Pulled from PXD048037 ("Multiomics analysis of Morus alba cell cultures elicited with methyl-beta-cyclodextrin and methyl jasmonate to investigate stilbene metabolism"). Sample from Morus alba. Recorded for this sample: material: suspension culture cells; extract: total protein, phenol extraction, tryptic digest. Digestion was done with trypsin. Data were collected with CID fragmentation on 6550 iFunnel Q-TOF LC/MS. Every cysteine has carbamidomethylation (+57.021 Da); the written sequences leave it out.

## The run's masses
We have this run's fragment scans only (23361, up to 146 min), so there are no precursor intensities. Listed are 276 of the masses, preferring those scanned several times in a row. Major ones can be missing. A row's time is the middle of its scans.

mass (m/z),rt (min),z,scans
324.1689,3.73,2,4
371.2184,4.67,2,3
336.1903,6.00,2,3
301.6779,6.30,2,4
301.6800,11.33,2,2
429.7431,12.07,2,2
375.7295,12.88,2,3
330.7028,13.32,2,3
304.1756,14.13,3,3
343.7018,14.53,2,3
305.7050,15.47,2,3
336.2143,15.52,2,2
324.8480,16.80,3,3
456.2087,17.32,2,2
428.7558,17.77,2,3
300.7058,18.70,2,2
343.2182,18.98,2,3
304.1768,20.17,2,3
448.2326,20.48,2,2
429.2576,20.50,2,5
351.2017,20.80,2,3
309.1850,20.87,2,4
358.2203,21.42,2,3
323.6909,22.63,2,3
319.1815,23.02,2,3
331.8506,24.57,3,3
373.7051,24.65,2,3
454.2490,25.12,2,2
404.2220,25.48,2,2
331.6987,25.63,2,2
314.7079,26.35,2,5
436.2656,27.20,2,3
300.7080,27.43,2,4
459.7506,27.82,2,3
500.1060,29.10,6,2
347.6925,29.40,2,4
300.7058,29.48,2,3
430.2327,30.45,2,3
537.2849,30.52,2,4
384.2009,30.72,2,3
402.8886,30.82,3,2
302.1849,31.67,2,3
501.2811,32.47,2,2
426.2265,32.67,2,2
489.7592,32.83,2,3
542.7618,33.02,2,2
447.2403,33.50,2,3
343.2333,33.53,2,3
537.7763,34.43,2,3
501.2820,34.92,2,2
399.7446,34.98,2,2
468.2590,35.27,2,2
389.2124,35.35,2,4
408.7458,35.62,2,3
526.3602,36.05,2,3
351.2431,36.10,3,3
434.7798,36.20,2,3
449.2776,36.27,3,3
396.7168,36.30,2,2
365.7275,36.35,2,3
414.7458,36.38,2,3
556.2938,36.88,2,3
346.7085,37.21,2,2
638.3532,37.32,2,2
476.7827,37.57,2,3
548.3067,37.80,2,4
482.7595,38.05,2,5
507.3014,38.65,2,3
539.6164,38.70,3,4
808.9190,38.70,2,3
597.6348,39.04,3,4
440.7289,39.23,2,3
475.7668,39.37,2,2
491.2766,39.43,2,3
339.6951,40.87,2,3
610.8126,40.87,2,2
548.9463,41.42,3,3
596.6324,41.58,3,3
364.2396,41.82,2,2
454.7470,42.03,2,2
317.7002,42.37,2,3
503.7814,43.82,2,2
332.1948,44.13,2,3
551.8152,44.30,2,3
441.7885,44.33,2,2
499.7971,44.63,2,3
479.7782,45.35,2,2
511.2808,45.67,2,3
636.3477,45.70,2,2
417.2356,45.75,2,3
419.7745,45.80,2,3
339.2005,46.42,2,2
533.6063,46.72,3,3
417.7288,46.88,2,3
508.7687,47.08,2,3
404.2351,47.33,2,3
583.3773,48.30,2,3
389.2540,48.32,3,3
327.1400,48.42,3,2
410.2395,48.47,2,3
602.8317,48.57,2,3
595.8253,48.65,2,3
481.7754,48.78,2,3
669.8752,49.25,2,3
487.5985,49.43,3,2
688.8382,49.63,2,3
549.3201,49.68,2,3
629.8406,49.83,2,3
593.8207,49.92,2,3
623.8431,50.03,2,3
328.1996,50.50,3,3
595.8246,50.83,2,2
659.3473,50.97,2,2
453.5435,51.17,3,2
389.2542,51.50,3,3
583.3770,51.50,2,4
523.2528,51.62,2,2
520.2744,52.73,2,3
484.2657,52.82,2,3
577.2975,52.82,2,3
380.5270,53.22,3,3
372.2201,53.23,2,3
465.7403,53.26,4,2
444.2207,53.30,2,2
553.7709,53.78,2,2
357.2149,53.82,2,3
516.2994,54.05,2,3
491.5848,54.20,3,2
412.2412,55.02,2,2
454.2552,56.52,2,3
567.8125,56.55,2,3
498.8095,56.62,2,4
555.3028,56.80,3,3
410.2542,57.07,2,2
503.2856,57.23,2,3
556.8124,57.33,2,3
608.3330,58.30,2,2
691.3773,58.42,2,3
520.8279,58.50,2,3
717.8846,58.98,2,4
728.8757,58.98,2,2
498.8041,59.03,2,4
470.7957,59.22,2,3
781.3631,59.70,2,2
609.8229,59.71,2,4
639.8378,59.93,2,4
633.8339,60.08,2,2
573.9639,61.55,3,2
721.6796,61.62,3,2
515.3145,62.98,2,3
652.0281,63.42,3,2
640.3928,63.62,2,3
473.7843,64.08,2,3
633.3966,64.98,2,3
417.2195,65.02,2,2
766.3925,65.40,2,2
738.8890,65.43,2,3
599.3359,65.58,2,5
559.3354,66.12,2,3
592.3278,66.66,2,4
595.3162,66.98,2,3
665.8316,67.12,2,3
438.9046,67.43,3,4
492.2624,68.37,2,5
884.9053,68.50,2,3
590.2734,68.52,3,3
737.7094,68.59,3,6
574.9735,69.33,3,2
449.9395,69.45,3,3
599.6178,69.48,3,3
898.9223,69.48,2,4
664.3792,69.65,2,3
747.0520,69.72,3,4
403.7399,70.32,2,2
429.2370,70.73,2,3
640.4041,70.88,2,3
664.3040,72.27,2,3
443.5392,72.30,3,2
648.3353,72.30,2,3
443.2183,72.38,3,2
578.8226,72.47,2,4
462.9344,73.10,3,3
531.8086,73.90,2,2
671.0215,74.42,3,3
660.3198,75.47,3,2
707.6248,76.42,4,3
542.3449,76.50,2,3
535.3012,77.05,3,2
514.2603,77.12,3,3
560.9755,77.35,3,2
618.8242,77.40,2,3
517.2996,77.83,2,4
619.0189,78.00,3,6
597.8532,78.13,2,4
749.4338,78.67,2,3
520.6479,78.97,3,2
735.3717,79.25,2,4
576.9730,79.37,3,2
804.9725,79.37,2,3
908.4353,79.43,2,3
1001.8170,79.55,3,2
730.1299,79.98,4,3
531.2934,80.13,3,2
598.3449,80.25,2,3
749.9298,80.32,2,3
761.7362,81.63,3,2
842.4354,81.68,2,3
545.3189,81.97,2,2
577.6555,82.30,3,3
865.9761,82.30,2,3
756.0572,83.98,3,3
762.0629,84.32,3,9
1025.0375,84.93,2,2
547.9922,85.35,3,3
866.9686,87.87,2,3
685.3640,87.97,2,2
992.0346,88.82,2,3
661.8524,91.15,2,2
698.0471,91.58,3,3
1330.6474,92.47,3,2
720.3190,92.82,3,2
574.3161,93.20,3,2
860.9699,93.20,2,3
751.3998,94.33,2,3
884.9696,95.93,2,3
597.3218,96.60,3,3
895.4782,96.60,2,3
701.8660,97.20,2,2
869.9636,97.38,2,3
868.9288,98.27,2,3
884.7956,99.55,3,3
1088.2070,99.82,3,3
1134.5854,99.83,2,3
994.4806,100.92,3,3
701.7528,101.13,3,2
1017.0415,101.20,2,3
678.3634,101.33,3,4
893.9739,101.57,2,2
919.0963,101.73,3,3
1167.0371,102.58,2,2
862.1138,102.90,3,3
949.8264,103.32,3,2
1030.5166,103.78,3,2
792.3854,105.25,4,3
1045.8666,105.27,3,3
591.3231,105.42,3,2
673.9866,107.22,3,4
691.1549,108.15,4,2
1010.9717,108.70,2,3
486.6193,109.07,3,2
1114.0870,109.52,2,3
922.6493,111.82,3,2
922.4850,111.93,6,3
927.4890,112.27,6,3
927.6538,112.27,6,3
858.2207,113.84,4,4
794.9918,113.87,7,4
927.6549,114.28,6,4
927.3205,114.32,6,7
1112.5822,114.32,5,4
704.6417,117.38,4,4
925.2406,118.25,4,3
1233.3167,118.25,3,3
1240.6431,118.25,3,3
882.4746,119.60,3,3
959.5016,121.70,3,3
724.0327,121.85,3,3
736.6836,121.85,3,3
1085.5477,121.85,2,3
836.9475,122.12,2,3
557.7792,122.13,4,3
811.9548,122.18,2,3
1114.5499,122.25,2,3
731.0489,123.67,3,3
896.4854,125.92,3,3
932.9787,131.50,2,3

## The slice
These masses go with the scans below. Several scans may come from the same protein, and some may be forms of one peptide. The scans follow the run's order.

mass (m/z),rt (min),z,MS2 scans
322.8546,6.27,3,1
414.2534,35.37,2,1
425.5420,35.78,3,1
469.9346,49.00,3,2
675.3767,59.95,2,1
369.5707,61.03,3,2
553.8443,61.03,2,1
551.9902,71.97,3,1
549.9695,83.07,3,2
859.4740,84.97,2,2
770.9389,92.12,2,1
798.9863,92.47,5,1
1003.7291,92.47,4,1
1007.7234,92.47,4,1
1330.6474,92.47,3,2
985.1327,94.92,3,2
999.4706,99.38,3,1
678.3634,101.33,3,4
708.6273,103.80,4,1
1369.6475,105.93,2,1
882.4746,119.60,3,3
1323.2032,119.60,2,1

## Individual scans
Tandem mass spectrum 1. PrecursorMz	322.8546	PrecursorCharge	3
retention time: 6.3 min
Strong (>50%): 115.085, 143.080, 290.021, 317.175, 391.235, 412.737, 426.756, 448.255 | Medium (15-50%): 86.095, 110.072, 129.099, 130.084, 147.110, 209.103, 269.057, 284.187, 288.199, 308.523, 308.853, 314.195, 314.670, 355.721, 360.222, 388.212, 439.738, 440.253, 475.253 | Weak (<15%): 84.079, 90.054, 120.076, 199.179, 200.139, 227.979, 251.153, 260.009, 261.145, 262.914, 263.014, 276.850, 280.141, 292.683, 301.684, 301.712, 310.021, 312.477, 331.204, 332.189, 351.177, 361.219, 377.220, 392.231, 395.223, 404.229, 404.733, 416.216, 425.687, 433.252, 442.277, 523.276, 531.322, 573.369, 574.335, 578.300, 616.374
Annotation: 147.110 [y1 +K] | 332.189 [y4 +GGA] | 616.374 [y6 +LK[Carbamyl]] | 377.220 [y7(2+) +H] | 412.737 [y8(2+) +A] | 448.255 [y9(2+) +A] | 143.080 [b2 +AA] | 351.177 [b4 +AH] | 130.084 [y1-17] | 200.139 [y2-18] | 404.229 [y8-17(2+)] | 439.738 [y9-17(2+)] | 115.085 [a2] | 317.175 [p-17(3+)] | 209.103 [int. AH] | 280.141 [int. AAH] | 84.079 [imm(K-17)] | 86.095 [imm(L/I)] | 110.072 [imm(H)]
Ranking:
* AAAHLK[Carbamyl]GGAK	80%

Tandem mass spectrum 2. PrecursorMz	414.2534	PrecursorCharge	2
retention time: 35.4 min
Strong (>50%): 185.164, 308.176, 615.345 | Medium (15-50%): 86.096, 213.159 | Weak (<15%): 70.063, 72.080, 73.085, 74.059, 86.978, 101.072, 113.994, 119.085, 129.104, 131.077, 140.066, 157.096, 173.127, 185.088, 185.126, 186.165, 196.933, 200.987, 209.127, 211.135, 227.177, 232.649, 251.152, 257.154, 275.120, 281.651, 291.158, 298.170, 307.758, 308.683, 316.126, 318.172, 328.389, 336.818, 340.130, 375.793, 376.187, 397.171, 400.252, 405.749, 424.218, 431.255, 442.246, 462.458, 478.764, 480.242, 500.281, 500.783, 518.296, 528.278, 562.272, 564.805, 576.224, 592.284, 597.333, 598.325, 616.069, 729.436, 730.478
Annotation: 318.172 [y3 +NGK] | 431.255 [y4 +L] | 518.296 [y5 +S] | 615.345 [y6 +P] | 308.176 [y6(2+)] | 213.159 [b2 +VL] | 129.104 [y1-18] | 500.281 [y5-18] | 597.333 [y6-18] | 598.325 [y6-17] | 185.164 [a2] | 70.063 [imm(P)] | 72.080 [imm(V)] | 86.096 [imm(L/I)] | 73.085 [imm(V) 13C] | 186.165 [a2 13C]
Ranking:
* VLPSLNGK	80%

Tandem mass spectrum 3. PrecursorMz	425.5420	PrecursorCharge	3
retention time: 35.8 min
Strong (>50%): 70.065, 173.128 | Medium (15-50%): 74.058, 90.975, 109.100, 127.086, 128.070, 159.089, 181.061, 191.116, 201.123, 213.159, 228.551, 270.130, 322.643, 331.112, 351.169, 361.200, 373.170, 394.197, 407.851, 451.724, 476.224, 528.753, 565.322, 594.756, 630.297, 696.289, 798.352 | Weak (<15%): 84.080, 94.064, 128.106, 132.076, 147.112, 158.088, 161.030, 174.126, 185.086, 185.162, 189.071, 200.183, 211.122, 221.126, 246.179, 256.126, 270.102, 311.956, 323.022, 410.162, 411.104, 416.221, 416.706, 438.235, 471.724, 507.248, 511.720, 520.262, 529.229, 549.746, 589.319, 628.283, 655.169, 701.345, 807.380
Annotation: 361.200 [y2 +WR] | 476.224 [y3 +D] | 451.724 [y7(2+)] | 201.123 [b2 +TV] | 373.170 [b4 +DG] | 628.283 [b7 +PSA] | 630.297 [y4-17] | 351.169 [y5-17(2+)] | 394.197 [y6-18(2+)] | 471.724 [y8-17(2+)] | 528.753 [y9-18(2+)] | 529.229 [y9-17(2+)] | 173.128 [a2] | 256.126 [int. PSA] | 70.065 [imm(P)] | 159.089 [imm(W)]
Ranking:
* TVDGPSAK[Carbamyl]DWR	90%

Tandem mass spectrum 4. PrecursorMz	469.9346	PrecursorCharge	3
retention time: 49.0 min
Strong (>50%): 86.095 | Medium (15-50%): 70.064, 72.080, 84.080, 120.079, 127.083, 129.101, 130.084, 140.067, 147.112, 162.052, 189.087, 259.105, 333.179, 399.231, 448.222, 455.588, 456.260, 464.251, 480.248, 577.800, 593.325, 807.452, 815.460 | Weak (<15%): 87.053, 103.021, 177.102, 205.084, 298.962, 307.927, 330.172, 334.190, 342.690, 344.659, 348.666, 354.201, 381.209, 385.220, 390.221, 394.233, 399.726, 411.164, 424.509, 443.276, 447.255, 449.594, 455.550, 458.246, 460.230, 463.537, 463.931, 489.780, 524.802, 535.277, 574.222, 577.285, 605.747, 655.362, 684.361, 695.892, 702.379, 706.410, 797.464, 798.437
Annotation: 147.112 [y1 +K] | 333.179 [y3 +GE] | 480.248 [y4 +F] | 593.325 [y5 +L] | 706.410 [y6 +L] | 807.452 [y7 +T] | 489.780 [y8(2+) +K[Carbamyl]] | 702.379 [b6] | 815.460 [b7 +L] | 129.101 [y1-18] | 130.084 [y1-17] | 684.361 [b6-18] | 342.690 [b6-18(2+)] | 797.464 [b7-18] | 798.437 [b7-17] | 399.231 [b7-18(2+)] | 399.726 [b7-17(2+)] | 456.260 [b8-17(2+)] | 463.931 [p-18(3+)] | 464.251 [p-17(3+)] | 72.080 [imm(V)] | 84.080 [imm(K-17)] | 86.095 [imm(L/I)] | 120.079 [imm(F)]
Ranking:
* VKDSK[Carbamyl]TLLFGEK	80%
* VK[Carbamyl]DSKTLLFGEK	5%
Positional isomers that this scan does not fully resolve.

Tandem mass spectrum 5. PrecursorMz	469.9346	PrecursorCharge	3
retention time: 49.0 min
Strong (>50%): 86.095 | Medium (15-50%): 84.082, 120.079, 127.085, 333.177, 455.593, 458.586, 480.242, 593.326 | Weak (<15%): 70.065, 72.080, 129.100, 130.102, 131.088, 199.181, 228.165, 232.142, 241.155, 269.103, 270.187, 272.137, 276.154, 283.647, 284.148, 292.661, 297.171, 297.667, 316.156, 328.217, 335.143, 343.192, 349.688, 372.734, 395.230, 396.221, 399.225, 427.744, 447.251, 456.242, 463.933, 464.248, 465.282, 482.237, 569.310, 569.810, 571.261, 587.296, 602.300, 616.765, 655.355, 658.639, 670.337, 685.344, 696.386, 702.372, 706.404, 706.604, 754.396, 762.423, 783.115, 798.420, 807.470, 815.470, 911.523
Annotation: 276.154 [y2 +EK] | 333.177 [y3 +G] | 480.242 [y4 +F] | 593.326 [y5 +L] | 297.171 [y5(2+)] | 706.404 [y6 +L] | 807.470 [y7 +T] | 343.192 [b3 +VKD] | 702.372 [b6 +SK[Carbamyl]T] | 815.470 [b7 +L] | 129.100 [y1-18] | 316.156 [y3-17] | 395.230 [y7-18(2+)] | 292.661 [b5-17(2+)] | 685.344 [b6-17] | 798.420 [b7-17] | 399.225 [b7-18(2+)] | 911.523 [b8-17] | 463.933 [p-18(3+)] | 72.080 [imm(V)] | 86.095 [imm(L/I)] | 120.079 [imm(F)]
Ranking:
* VKDSK[Carbamyl]TLLFGEK	70%
* VK[Carbamyl]DSKTLLFGEK	15%
Positional isomers that this scan does not fully resolve.

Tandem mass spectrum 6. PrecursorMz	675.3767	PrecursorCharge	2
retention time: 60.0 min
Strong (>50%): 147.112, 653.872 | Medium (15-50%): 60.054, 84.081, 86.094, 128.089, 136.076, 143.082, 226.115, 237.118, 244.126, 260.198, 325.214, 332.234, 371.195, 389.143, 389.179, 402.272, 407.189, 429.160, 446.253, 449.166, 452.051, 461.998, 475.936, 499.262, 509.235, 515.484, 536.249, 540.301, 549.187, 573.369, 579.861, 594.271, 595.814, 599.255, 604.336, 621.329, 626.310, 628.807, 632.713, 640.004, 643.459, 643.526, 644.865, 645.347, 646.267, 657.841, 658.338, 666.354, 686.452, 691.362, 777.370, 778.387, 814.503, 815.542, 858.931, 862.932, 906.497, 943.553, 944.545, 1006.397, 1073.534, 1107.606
Annotation: 147.112 [y1 +K] | 260.198 [y2 +I] | 402.272 [y4 +AA] | 573.369 [y5 +K[Carbamyl]] | 686.452 [y6 +I] | 814.503 [y7 +Q] | 943.553 [y8 +E] | 604.336 [y10(2+) +TY] | 143.082 [b2 +AA] | 244.126 [b3 +T] | 407.189 [b4 +Y] | 777.370 [b7 +EQI] | 595.814 [y10-17(2+)] | 226.115 [b3-18] | 389.179 [b4-18] | 1073.534 [b10-17] | 666.354 [p-18(2+)] | 84.081 [imm(K-17)] | 86.094 [imm(L/I)] | 136.076 [imm(Y)]
Ranking:
* AATYEQIK[Carbamyl]AAIK	90%

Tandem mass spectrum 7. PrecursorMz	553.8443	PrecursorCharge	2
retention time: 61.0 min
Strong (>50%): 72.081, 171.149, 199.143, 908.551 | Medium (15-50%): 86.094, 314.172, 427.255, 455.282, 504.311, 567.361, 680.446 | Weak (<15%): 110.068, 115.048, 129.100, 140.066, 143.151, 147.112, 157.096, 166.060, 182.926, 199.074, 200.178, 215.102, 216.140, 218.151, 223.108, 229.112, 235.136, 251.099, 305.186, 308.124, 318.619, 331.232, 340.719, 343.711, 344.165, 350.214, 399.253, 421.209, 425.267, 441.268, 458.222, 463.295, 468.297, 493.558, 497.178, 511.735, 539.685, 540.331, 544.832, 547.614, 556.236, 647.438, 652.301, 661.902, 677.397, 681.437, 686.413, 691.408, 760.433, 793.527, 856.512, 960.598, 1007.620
Annotation: 147.112 [y1 +K] | 218.151 [y2 +A] | 331.232 [y3 +I] | 468.297 [y4 +H] | 567.361 [y5 +V] | 680.446 [y6 +I] | 793.527 [y7 +L] | 908.551 [y8 +D] | 1007.620 [y9 +V] | 504.311 [y9(2+)] | 199.143 [b2 +VV] | 314.172 [b3 +D] | 427.255 [b4 +L] | 540.331 [b5 +I] | 960.598 [b9] | 129.100 [y1-18] | 171.149 [a2] | 215.102 [int. VD] | 441.268 [int. VDLI] | 72.081 [imm(V)] | 86.094 [imm(L/I)] | 110.068 [imm(H)]
Ranking:
* VVDLIVHIAK	90%

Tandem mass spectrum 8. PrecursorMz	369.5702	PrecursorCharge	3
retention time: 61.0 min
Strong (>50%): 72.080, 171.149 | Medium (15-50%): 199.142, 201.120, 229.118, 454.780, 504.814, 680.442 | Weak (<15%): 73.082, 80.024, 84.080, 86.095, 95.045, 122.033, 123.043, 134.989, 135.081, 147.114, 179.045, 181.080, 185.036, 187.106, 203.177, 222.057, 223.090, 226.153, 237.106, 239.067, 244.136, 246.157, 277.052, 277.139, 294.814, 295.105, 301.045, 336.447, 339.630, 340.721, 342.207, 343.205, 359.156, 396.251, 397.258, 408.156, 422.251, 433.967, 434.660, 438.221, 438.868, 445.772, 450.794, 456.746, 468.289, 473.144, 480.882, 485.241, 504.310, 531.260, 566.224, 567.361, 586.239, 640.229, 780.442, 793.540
Same neutral mass as scan 7, in a different charge state and at about the same time. Shared peaks include that scan's b2, y1, y4, y5, y6, y7 and y9(2+).
Annotation: 147.114 [y1 +K] | 468.289 [y4 +HIA] | 567.361 [y5 +V] | 680.442 [y6 +I] | 340.721 [y6(2+)] | 793.540 [y7 +L] | 454.780 [y8(2+) +D] | 504.310 [y9(2+) +V] | 199.142 [b2 +VV] | 201.120 [y2-17] | 445.772 [y8-18(2+)] | 171.149 [a2] | 229.118 [int. DL] | 72.080 [imm(V)] | 84.080 [imm(K-17)] | 86.095 [imm(L/I)] | 73.082 [imm(V) 13C]
Ranking:
* VVDLIVHIAK	99%

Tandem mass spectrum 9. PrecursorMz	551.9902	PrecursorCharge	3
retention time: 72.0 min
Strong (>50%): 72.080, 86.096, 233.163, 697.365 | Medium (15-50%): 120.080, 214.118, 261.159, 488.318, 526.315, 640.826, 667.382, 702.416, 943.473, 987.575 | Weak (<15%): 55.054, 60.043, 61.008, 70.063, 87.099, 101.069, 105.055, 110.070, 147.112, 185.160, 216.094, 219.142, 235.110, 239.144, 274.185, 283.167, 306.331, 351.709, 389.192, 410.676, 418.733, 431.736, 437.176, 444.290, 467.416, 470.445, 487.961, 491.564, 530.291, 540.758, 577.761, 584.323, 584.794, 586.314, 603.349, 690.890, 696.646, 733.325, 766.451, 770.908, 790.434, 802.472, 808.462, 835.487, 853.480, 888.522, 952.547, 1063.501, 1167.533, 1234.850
Annotation: 274.185 [y2 +VR] | 488.318 [y4 +LT] | 603.349 [y5 +D] | 702.416 [y6 +V] | 351.709 [y6(2+)] | 888.522 [y8 +SV] | 987.575 [y9 +V] | 667.382 [b6] | 766.451 [b7 +V] | 853.480 [b8 +S] | 952.547 [b9 +V] | 526.315 [b10(2+) +V] | 690.890 [b13(2+) +DLT] | 586.314 [y5-17] | 239.144 [b2-17] | 120.080 [b2-17(2+)] | 835.487 [b8-18] | 418.733 [b8-17(2+)] | 214.118 [int. VN] | 60.043 [imm(S)] | 70.063 [imm(P)] | 72.080 [imm(V)] | 86.096 [imm(L/I)] | 87.099 [imm(L/I) 13C]
Ranking:
* RVPTVNVSVVDLTVR	98%

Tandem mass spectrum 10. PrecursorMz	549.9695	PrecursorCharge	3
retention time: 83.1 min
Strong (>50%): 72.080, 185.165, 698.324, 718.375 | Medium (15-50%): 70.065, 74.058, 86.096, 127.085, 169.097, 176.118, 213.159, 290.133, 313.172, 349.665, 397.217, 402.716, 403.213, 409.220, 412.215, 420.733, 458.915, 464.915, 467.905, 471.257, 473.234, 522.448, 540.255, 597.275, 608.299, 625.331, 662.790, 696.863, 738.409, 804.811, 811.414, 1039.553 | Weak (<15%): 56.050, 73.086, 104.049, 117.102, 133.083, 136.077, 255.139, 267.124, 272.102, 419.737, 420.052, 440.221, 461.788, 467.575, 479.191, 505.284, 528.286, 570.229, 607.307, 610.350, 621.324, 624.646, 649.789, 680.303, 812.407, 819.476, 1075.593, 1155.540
Annotation: 540.255 [y4] | 597.275 [y5 +G] | 698.324 [y6 +T] | 349.665 [y6(2+)] | 811.414 [y7 +L] | 718.375 [y13(2+)] | 213.159 [b2 +VL] | 680.303 [y6-18] | 819.476 [b8-18] | 185.165 [a2] | 412.215 [int. PSLN] | 70.065 [imm(P)] | 72.080 [imm(V)] | 86.096 [imm(L/I)]
Ranking:
* VLPSLNGK[Formyl]LTGM[Oxidation]AFR	25%
* VLPS[Formyl]LNGKLTGM[Oxidation]AFR	10%
Positional isomers that this scan does not fully resolve.

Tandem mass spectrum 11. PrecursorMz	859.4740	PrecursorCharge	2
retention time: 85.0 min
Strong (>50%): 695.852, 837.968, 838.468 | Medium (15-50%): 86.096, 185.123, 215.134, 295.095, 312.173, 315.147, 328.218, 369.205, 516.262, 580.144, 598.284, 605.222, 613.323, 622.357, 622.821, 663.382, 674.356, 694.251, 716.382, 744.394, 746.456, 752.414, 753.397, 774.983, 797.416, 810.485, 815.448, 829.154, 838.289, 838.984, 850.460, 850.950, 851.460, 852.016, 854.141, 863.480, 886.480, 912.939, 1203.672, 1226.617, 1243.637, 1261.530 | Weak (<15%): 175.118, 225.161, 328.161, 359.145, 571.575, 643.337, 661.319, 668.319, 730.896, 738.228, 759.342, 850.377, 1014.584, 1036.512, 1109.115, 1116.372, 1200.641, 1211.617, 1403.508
Annotation: 175.118 [y1 +R] | 312.173 [y2 +H] | 369.205 [y3 +G] | 516.262 [y4 +F] | 716.382 [y6 +TV] | 815.448 [y7 +V] | 886.480 [y8 +A] | 1243.637 [y11 +GEK[Carbamyl]] | 695.852 [y12(2+) +F] | 752.414 [y13(2+) +L] | 215.134 [b2 +TL] | 328.218 [b3 +L] | 1226.617 [y11-17] | 613.323 [y11-18(2+)] | 643.337 [b6-18] | 850.460 [p-18(2+)] | 850.950 [p-17(2+)] | 86.096 [imm(L/I)]
Ranking:
* TLLFGEK[Carbamyl]AVTVFGHR	60%
* [Carbamyl]-TLLFGEKAVTVFGHR	5%
Positional isomers that this scan does not fully resolve.

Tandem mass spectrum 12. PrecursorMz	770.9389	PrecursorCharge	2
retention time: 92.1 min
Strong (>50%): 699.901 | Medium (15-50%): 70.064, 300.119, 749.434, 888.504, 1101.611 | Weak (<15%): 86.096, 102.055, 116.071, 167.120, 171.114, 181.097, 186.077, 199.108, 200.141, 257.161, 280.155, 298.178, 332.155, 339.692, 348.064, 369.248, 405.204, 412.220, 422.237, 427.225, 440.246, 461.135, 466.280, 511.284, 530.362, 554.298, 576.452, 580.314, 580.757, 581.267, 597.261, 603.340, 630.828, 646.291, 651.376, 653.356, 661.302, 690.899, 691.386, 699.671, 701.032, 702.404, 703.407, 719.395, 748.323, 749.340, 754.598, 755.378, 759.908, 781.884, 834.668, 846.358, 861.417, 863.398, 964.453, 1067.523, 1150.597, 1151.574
Relative to scan 9, the neutral mass is about 113.09 Da lighter. Recurring here: that scan's y5, y6 and y8. Moved by the same mass: that scan's b6 to 554.298 (b5 here), b7 to 653.356 (b6 here).
Annotation: 603.340 [y5] | 702.404 [y6 +V] | 888.504 [y8 +SV] | 1101.611 [y10 +NV] | 651.376 [y12(2+) +TV] | 699.901 [y13(2+) +P] | 440.246 [b4] | 554.298 [b5 +N] | 653.356 [b6 +V] | 257.161 [y2-17] | 690.899 [y13-18(2+)] | 691.386 [y13-17(2+)] | 422.237 [b4-18] | 511.284 [int. PTVNV] | 70.064 [imm(P)] | 86.096 [imm(L/I)]
Ranking:
* [Carbamyl]-VPTVNVSVVDLTVR	90%

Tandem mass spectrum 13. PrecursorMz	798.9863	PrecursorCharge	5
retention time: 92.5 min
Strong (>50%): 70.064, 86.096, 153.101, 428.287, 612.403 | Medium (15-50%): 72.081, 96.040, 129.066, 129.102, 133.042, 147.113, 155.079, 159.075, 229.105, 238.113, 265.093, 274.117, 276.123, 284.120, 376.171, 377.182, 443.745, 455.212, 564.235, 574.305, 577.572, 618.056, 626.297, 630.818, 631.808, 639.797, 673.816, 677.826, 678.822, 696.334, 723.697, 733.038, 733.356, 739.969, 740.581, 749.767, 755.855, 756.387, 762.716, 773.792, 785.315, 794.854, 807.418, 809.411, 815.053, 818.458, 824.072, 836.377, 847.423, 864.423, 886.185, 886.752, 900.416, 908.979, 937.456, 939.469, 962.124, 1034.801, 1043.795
Annotation: 147.113 [y1 +K] | 428.287 [y4 +PLA] | 612.403 [y6 +LA] | 443.745 [y8(2+) +NC] | 939.469 [y25(3+)] | 284.120 [b3 +DAP] | 129.102 [y1-18] | 159.075 [a2] | 70.064 [imm(P)] | 72.081 [imm(V)] | 86.096 [imm(L/I)] | 133.042 [imm(C(cam))]
Ranking:
* DAPM[Oxidation]FVVGVNEHEYKPELNVVSNASCTTNCLAPLAK	55%

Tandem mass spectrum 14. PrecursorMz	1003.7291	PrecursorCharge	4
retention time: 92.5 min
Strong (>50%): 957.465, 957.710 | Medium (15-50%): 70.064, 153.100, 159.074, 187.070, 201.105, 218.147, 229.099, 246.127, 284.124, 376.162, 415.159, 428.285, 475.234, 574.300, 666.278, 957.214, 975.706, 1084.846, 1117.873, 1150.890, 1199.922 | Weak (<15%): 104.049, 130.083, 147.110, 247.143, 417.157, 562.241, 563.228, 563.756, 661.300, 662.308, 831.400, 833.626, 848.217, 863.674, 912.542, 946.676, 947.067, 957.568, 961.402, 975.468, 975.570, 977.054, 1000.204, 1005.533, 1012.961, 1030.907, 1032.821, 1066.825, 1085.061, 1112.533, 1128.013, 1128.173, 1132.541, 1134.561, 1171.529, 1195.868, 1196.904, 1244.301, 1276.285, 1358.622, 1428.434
Annotation: 147.110 [y1 +K] | 218.147 [y2 +A] | 428.285 [y4 +PL] | 1032.821 [y27(3+)] | 1084.846 [y29(3+) +GV] | 1117.873 [y30(3+) +V] | 1150.890 [y31(3+) +V] | 1199.922 [y32(3+) +F] | 957.214 [y34(4+) +PM] | 187.070 [b2 +DA] | 284.124 [b3 +P] | 415.159 [b4 +M] | 562.241 [b5 +F] | 661.300 [b6 +V] | 831.400 [b22(3+)] | 159.074 [a2] | 475.234 [int. PMFV] | 70.064 [imm(P)] | 957.465 [y34(4+) 13C] | 957.710 [y34(4+) 13C2]
Ranking:
* DAPMFVVGVNEHEYKPELDIVSNASCTTNCLAPLAK and a sodium ion in place of a proton (+21.982 Da), position not fixed by the fragments	40%

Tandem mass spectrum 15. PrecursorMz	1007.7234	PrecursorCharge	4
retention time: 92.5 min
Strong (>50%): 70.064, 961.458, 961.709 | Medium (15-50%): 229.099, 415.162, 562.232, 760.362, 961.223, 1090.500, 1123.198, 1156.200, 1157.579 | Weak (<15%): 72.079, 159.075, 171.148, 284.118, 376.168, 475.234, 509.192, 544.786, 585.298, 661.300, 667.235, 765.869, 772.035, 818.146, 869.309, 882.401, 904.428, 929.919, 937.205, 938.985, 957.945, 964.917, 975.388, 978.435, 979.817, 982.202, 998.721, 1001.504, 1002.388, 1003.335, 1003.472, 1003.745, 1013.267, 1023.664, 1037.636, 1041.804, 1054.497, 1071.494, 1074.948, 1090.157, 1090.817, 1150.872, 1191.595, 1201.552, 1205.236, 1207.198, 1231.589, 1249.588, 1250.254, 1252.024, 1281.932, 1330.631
Annotation: 544.786 [y10(2+)] | 1090.157 [y29(3+)] | 1123.198 [y30(3+) +V] | 1156.200 [y31(3+) +V] | 1205.236 [y32(3+) +F] | 284.118 [b3 +DAP] | 415.162 [b4 +M] | 562.232 [b5 +F] | 661.300 [b6 +V] | 760.362 [b7 +V] | 1231.589 [y11-17] | 159.075 [a2] | 1003.472 [p-17(4+)] | 376.168 [int. PMF] | 475.234 [int. PMFV] | 70.064 [imm(P)] | 72.079 [imm(V)] | 1090.500 [y29(3+) 13C]
Ranking:
* DAPMFVVGVNEHEYKPELDIVSNASCTTNCLAPLAK + a potassium ion in place of a proton (+37.956 Da) (site open)	40%

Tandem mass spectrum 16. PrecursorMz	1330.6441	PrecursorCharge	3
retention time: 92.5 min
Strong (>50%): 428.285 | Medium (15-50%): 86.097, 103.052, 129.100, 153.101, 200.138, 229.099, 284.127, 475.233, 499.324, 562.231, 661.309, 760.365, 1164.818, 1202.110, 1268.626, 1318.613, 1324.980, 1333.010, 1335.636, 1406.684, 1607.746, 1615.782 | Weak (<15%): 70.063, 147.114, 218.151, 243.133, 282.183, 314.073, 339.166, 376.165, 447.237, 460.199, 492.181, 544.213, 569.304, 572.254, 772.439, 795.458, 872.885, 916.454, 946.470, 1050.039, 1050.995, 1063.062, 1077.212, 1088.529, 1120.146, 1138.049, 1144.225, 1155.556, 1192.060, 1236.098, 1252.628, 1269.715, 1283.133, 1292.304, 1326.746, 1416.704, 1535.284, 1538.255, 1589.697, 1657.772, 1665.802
Annotation: 147.114 [y1 +K] | 218.151 [y2 +A] | 428.285 [y4 +PL] | 499.324 [y5 +A] | 772.439 [y7 +CL] | 1335.636 [y12] | 1406.684 [y13 +A] | 1607.746 [y15 +SN] | 1283.133 [y23(2+)] | 1615.782 [y29(2+)] | 1268.626 [y34(3+)] | 1292.304 [y35(3+) +A] | 284.127 [b3 +DAP] | 562.231 [b5 +MF] | 661.309 [b6 +V] | 760.365 [b7 +V] | 916.454 [b9 +GV] | 200.138 [y2-18] | 1318.613 [y12-17] | 544.213 [b5-18] | 1324.980 [p-17(3+)] | 229.099 [int. PM] | 243.133 [int. EL] | 282.183 [int. LAP] | 475.233 [int. PMFV] | 70.063 [imm(P)] | 86.097 [imm(L/I)]
Ranking:
* DAPMFVVGVNEHEYKPELDIVSNASCTTNCLAPLAK	90%

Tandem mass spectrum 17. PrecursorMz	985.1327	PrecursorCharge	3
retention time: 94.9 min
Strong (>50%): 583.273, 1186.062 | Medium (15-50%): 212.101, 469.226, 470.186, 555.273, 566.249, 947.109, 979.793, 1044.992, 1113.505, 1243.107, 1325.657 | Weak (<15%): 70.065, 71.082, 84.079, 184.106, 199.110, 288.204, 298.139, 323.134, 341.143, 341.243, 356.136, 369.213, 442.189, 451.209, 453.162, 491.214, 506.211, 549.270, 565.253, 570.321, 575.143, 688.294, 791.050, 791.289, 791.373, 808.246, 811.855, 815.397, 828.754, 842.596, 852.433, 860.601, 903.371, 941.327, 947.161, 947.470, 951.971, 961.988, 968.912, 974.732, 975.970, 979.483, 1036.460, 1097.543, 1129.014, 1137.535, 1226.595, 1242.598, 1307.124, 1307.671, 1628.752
Annotation: 852.433 [y7] | 1097.543 [y10 +STG] | 549.270 [y10(2+)] | 1226.595 [y11 +E] | 1325.657 [y12 +V] | 1137.535 [y21(2+)] | 1186.062 [y22(2+) +P] | 1242.598 [y23(2+) +I] | 1307.124 [y24(2+) +E] | 947.109 [y26(3+) +PE] | 212.101 [b2 +NP] | 341.143 [b3 +E] | 470.186 [b4 +E] | 583.273 [b5 +I] | 1628.752 [b15] | 1307.671 [y12-18] | 1129.014 [y21-17(2+)] | 323.134 [b3-18] | 453.162 [b4-17] | 565.253 [b5-18] | 566.249 [b5-17] | 184.106 [a2] | 442.189 [a4] | 555.273 [a5] | 469.226 [int. PEEI] | 70.065 [imm(P)] | 1243.107 [y23(2+) 13C]
Ranking:
* NPEEIPWGESGADFVVESTGVFTDKDK	90%

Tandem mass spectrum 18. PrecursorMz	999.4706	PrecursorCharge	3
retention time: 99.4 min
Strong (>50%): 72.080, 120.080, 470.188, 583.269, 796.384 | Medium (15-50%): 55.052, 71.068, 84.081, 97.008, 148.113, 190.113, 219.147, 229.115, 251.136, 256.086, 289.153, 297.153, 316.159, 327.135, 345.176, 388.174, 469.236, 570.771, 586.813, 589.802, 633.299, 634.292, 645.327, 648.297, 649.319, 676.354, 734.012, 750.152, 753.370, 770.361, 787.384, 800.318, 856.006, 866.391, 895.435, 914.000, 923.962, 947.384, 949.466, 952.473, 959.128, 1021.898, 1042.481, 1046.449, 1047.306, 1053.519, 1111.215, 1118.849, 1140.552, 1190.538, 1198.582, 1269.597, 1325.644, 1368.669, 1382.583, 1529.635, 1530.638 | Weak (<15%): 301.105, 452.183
Compared with scan 17, the neutral mass is about 43.01 Da heavier. Shared peaks include scan 17's b4 and b5. Moved by the same mass, divided by the ion's charge: scan 17's y7 to 895.435, y10 to 1140.552, y10(2+) to 570.771, y11 to 1269.597, y12 to 1368.669.
Annotation: 649.319 [y5] | 796.384 [y6 +F] | 895.435 [y7 +V] | 952.473 [y8 +G] | 1053.519 [y9 +T] | 1140.552 [y10 +S] | 570.771 [y10(2+)] | 1269.597 [y11 +E] | 1368.669 [y12 +V] | 470.188 [b4] | 583.269 [b5 +I] | 866.391 [b7 +PW] | 1382.583 [b13] | 1529.635 [b14 +F] | 316.159 [y5-18(2+)] | 452.183 [b4-18] | 345.176 [int. STGV] | 72.080 [imm(V)] | 84.081 [imm(K-17)] | 120.080 [imm(F)] | 1530.638 [b14 13C]
Ranking:
* NPEEIPWGESGADFVVESTGVFTDK[Carbamyl]DK	60%
* NPEEIPWGESGADFVVESTGVFTDKDK[Carbamyl]	25%
Positional isomers that this scan does not fully resolve.

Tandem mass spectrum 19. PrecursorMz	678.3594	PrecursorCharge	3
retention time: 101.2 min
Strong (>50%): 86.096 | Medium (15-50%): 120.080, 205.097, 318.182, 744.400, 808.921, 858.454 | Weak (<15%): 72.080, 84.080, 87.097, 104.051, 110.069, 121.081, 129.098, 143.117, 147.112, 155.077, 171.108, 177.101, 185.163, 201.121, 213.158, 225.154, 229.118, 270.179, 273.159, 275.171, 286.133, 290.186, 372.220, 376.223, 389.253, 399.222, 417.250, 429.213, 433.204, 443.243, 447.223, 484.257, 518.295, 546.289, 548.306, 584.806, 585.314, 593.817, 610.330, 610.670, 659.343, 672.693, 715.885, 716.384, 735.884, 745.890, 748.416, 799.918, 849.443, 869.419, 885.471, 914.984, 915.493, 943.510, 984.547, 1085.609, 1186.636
Annotation: 147.112 [y1 +K] | 275.171 [y2 +Q] | 376.223 [y3 +T] | 548.306 [y5 +TA] | 748.416 [y7 +SI] | 885.471 [y8 +H] | 443.243 [y8(2+)] | 984.547 [y9 +V] | 1085.609 [y10 +T] | 1186.636 [y11 +T] | 593.817 [y11(2+)] | 659.343 [y12(2+) +M] | 715.885 [y13(2+) +L] | 744.400 [y14(2+) +G] | 808.921 [y15(2+) +E] | 858.454 [y16(2+) +V] | 914.984 [y17(2+) +I] | 610.330 [y17(3+)] | 943.510 [y18(2+) +G] | 205.097 [b2 +FG] | 318.182 [b3 +I] | 417.250 [b4 +V] | 546.289 [b5 +E] | 716.384 [b7 +GL] | 484.257 [y9-17(2+)] | 735.884 [y14-17(2+)] | 799.918 [y15-18(2+)] | 849.443 [y16-18(2+)] | 585.314 [b6-18] | 177.101 [a2] | 290.186 [a3] | 389.253 [a4] | 518.295 [a5] | 672.693 [p-17(3+)] | 213.158 [int. IV] | 229.118 [int. VE] | 399.222 [int. GIVE] | 72.080 [imm(V)] | 84.080 [imm(K-17)] | 86.096 [imm(L/I)] | 104.051 [imm(M)] | 110.069 [imm(H)] | 120.080 [imm(F)] | 915.493 [y17(2+) 13C]
Ranking:
* FGIVEGLMTTVHSITATQK	90%

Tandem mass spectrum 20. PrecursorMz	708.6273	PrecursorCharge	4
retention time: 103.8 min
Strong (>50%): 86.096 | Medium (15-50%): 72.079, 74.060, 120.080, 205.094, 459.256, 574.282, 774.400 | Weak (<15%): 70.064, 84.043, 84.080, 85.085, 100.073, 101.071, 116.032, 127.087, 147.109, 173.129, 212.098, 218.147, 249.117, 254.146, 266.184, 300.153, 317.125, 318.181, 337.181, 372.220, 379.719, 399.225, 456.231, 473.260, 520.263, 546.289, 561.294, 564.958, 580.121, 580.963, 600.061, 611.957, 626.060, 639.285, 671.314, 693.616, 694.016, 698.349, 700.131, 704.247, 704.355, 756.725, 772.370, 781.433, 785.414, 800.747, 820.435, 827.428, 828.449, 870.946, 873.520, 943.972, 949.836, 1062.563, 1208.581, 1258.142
Annotation: 74.060 [y1(2+) +K] | 218.147 [y2 +A] | 459.256 [y5 +GPS] | 574.282 [y6 +D] | 337.181 [y7(2+) +V] | 774.400 [y8 +T] | 473.260 [y9(2+) +K[Carbamyl]] | 205.094 [b2 +FG] | 318.181 [b3 +I] | 546.289 [b5 +VE] | 943.972 [b18(2+)] | 820.435 [b16-18(2+)] | 870.946 [b17-18(2+)] | 704.355 [p-17(4+)] | 300.153 [int. EGL] | 399.225 [int. GIVE] | 70.064 [imm(P)] | 72.079 [imm(V)] | 84.043 [imm(E-18)] | 84.080 [imm(K-17)] | 86.096 [imm(L/I)] | 101.071 [imm(Q)] | 120.080 [imm(F)]
Ranking:
* FGIVEGLMTTVHSITATQK[Carbamyl]TVDGPSAK	40%

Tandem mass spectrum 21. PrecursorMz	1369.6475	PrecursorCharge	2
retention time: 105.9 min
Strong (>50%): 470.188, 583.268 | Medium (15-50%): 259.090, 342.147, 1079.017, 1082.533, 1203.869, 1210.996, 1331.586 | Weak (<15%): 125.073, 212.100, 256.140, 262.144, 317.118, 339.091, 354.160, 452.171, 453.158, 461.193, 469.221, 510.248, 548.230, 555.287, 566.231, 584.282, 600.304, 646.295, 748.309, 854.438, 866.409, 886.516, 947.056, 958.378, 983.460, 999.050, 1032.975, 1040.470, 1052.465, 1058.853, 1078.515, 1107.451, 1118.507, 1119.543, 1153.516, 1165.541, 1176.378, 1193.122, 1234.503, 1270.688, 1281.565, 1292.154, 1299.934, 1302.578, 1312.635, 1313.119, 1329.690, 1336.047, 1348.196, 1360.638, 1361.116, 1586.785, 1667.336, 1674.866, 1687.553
Annotation: -
Ranking: unknown

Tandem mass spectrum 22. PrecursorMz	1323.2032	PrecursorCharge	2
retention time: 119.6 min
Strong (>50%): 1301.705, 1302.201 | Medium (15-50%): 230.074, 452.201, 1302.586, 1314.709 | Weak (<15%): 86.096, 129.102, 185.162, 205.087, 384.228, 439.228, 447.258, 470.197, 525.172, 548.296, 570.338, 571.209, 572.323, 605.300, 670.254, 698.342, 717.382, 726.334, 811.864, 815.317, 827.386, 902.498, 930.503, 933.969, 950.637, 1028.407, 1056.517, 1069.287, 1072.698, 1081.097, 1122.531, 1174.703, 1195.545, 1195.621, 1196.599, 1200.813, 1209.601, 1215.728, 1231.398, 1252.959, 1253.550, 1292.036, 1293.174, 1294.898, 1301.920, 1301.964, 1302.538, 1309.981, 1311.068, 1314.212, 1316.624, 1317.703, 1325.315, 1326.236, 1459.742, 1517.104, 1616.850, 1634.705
Annotation: -
Ranking: unassigned

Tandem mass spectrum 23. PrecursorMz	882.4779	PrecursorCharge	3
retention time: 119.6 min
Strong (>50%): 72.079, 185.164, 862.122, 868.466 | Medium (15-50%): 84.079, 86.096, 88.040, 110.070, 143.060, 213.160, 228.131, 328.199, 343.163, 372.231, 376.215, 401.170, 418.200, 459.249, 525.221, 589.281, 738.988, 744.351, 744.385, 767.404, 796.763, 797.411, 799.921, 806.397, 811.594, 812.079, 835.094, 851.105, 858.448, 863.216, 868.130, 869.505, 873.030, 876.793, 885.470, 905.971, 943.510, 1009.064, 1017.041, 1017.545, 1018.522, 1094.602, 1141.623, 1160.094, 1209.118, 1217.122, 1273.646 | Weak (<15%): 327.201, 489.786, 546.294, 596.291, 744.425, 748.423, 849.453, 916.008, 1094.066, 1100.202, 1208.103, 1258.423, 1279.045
Annotation: 376.215 [y3 +TQK] | 748.423 [y7] | 885.470 [y8 +H] | 744.385 [y14(2+)] | 858.448 [y16(2+) +VE] | 943.510 [y18(2+) +GI] | 1017.041 [y19(2+) +F] | 1160.094 [y21(2+) +DK[Carbamyl]] | 1217.122 [y22(2+) +N] | 1273.646 [y23(2+) +I] | 213.160 [b2 +VI] | 327.201 [b3 +N] | 868.466 [y8-17] | 799.921 [y15-18(2+)] | 849.453 [y16-18(2+)] | 1094.066 [y20-17(2+)] | 1208.103 [y22-18(2+)] | 185.164 [a2] | 876.793 [p-17(3+)] | 72.079 [imm(V)] | 84.079 [imm(K-17)] | 86.096 [imm(L/I)] | 88.040 [imm(D)] | 110.070 [imm(H)] | 1017.545 [y19(2+) 13C]
Ranking:
* VINDK[Carbamyl]FGIVEGLMTTVHSITATQK	40%

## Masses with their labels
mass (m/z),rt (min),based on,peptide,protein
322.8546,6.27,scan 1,AAAHLK[Carbamyl]GGAK (uncertain),"Glyceraldehyde-3-phosphate dehydrogenase (W9RTC6), if the peptide is right"
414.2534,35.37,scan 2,VLPSLNGK (uncertain),"a variant or close relative of Glyceraldehyde-3-phosphate dehydrogenase (W9RTC6), if the peptide is right"
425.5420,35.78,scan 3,TVDGPSAK[Carbamyl]DWR,a variant or close relative of Glyceraldehyde-3-phosphate dehydrogenase (W9RTC6)
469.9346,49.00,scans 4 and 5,VKDSK[Carbamyl]TLLFGEK (site uncertain),Glyceraldehyde-3-phosphate dehydrogenase (W9RTC6)
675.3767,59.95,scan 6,AATYEQIK[Carbamyl]AAIK,a variant or close relative of Glyceraldehyde-3-phosphate dehydrogenase (W9RTC6)
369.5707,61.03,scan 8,VVDLIVHIAK,a variant or close relative of Glyceraldehyde-3-phosphate dehydrogenase (W9RTC6)
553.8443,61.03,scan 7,VVDLIVHIAK,a variant or close relative of Glyceraldehyde-3-phosphate dehydrogenase (W9RTC6)
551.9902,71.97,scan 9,RVPTVNVSVVDLTVR,a variant or close relative of Glyceraldehyde-3-phosphate dehydrogenase (W9RTC6)
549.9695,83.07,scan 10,VLPSLNGK[Formyl]LTGM[Oxidation]AFR (only a guess),"a variant or close relative of Glyceraldehyde-3-phosphate dehydrogenase (W9RTC6), if the peptide is right"
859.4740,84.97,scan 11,TLLFGEK[Carbamyl]AVTVFGHR (uncertain),"Glyceraldehyde-3-phosphate dehydrogenase (W9RTC6), if the peptide is right"
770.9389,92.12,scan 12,[Carbamyl]-VPTVNVSVVDLTVR,a variant or close relative of Glyceraldehyde-3-phosphate dehydrogenase (W9RTC6)
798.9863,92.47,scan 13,DAPM[Oxidation]FVVGVNEHEYKPELNVVSNASCTTNCLAPLAK (uncertain),"a variant or close relative of Glyceraldehyde-3-phosphate dehydrogenase (W9RTC6), if the peptide is right"
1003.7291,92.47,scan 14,DAPMFVVGVNEHEYKPELDIVSNASCTTNCLAPLAK with a sodium ion in place of a proton (+21.982 Da) (unlocalised) (only a guess),"Glyceraldehyde-3-phosphate dehydrogenase (W9RTC6), if the peptide is right"
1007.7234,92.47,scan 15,"DAPMFVVGVNEHEYKPELDIVSNASCTTNCLAPLAK, carrying a potassium ion in place of a proton (+37.956 Da) at an undetermined site (only a guess)","Glyceraldehyde-3-phosphate dehydrogenase (W9RTC6), if the peptide is right"
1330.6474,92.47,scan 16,DAPMFVVGVNEHEYKPELDIVSNASCTTNCLAPLAK,Glyceraldehyde-3-phosphate dehydrogenase (W9RTC6)
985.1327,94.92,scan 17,NPEEIPWGESGADFVVESTGVFTDKDK,a variant or close relative of Glyceraldehyde-3-phosphate dehydrogenase (W9RTC6)
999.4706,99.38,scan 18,NPEEIPWGESGADFVVESTGVFTDK[Carbamyl]DK (site uncertain),a variant or close relative of Glyceraldehyde-3-phosphate dehydrogenase (W9RTC6)
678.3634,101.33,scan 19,FGIVEGLMTTVHSITATQK,Glyceraldehyde-3-phosphate dehydrogenase (W9RTC6)
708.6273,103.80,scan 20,FGIVEGLMTTVHSITATQK[Carbamyl]TVDGPSAK (only a guess),"a variant or close relative of Glyceraldehyde-3-phosphate dehydrogenase (W9RTC6), if the peptide is right"
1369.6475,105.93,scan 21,unlabelled,-
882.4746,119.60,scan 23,VINDK[Carbamyl]FGIVEGLMTTVHSITATQK (only a guess),"Glyceraldehyde-3-phosphate dehydrogenase (W9RTC6), if the peptide is right"
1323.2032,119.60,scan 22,unlabelled,-

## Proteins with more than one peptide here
- Scans 3, 4, 5, 6, 7, 8, 9, 12, 16, 17, 18 and 19: 9 peptides of Glyceraldehyde-3-phosphate dehydrogenase (L484_006727, W9RTC6, Morus notabilis) or of its close relatives. Scans 1, 2, 10, 11, 13, 14, 15, 20 and 23 may belong here too.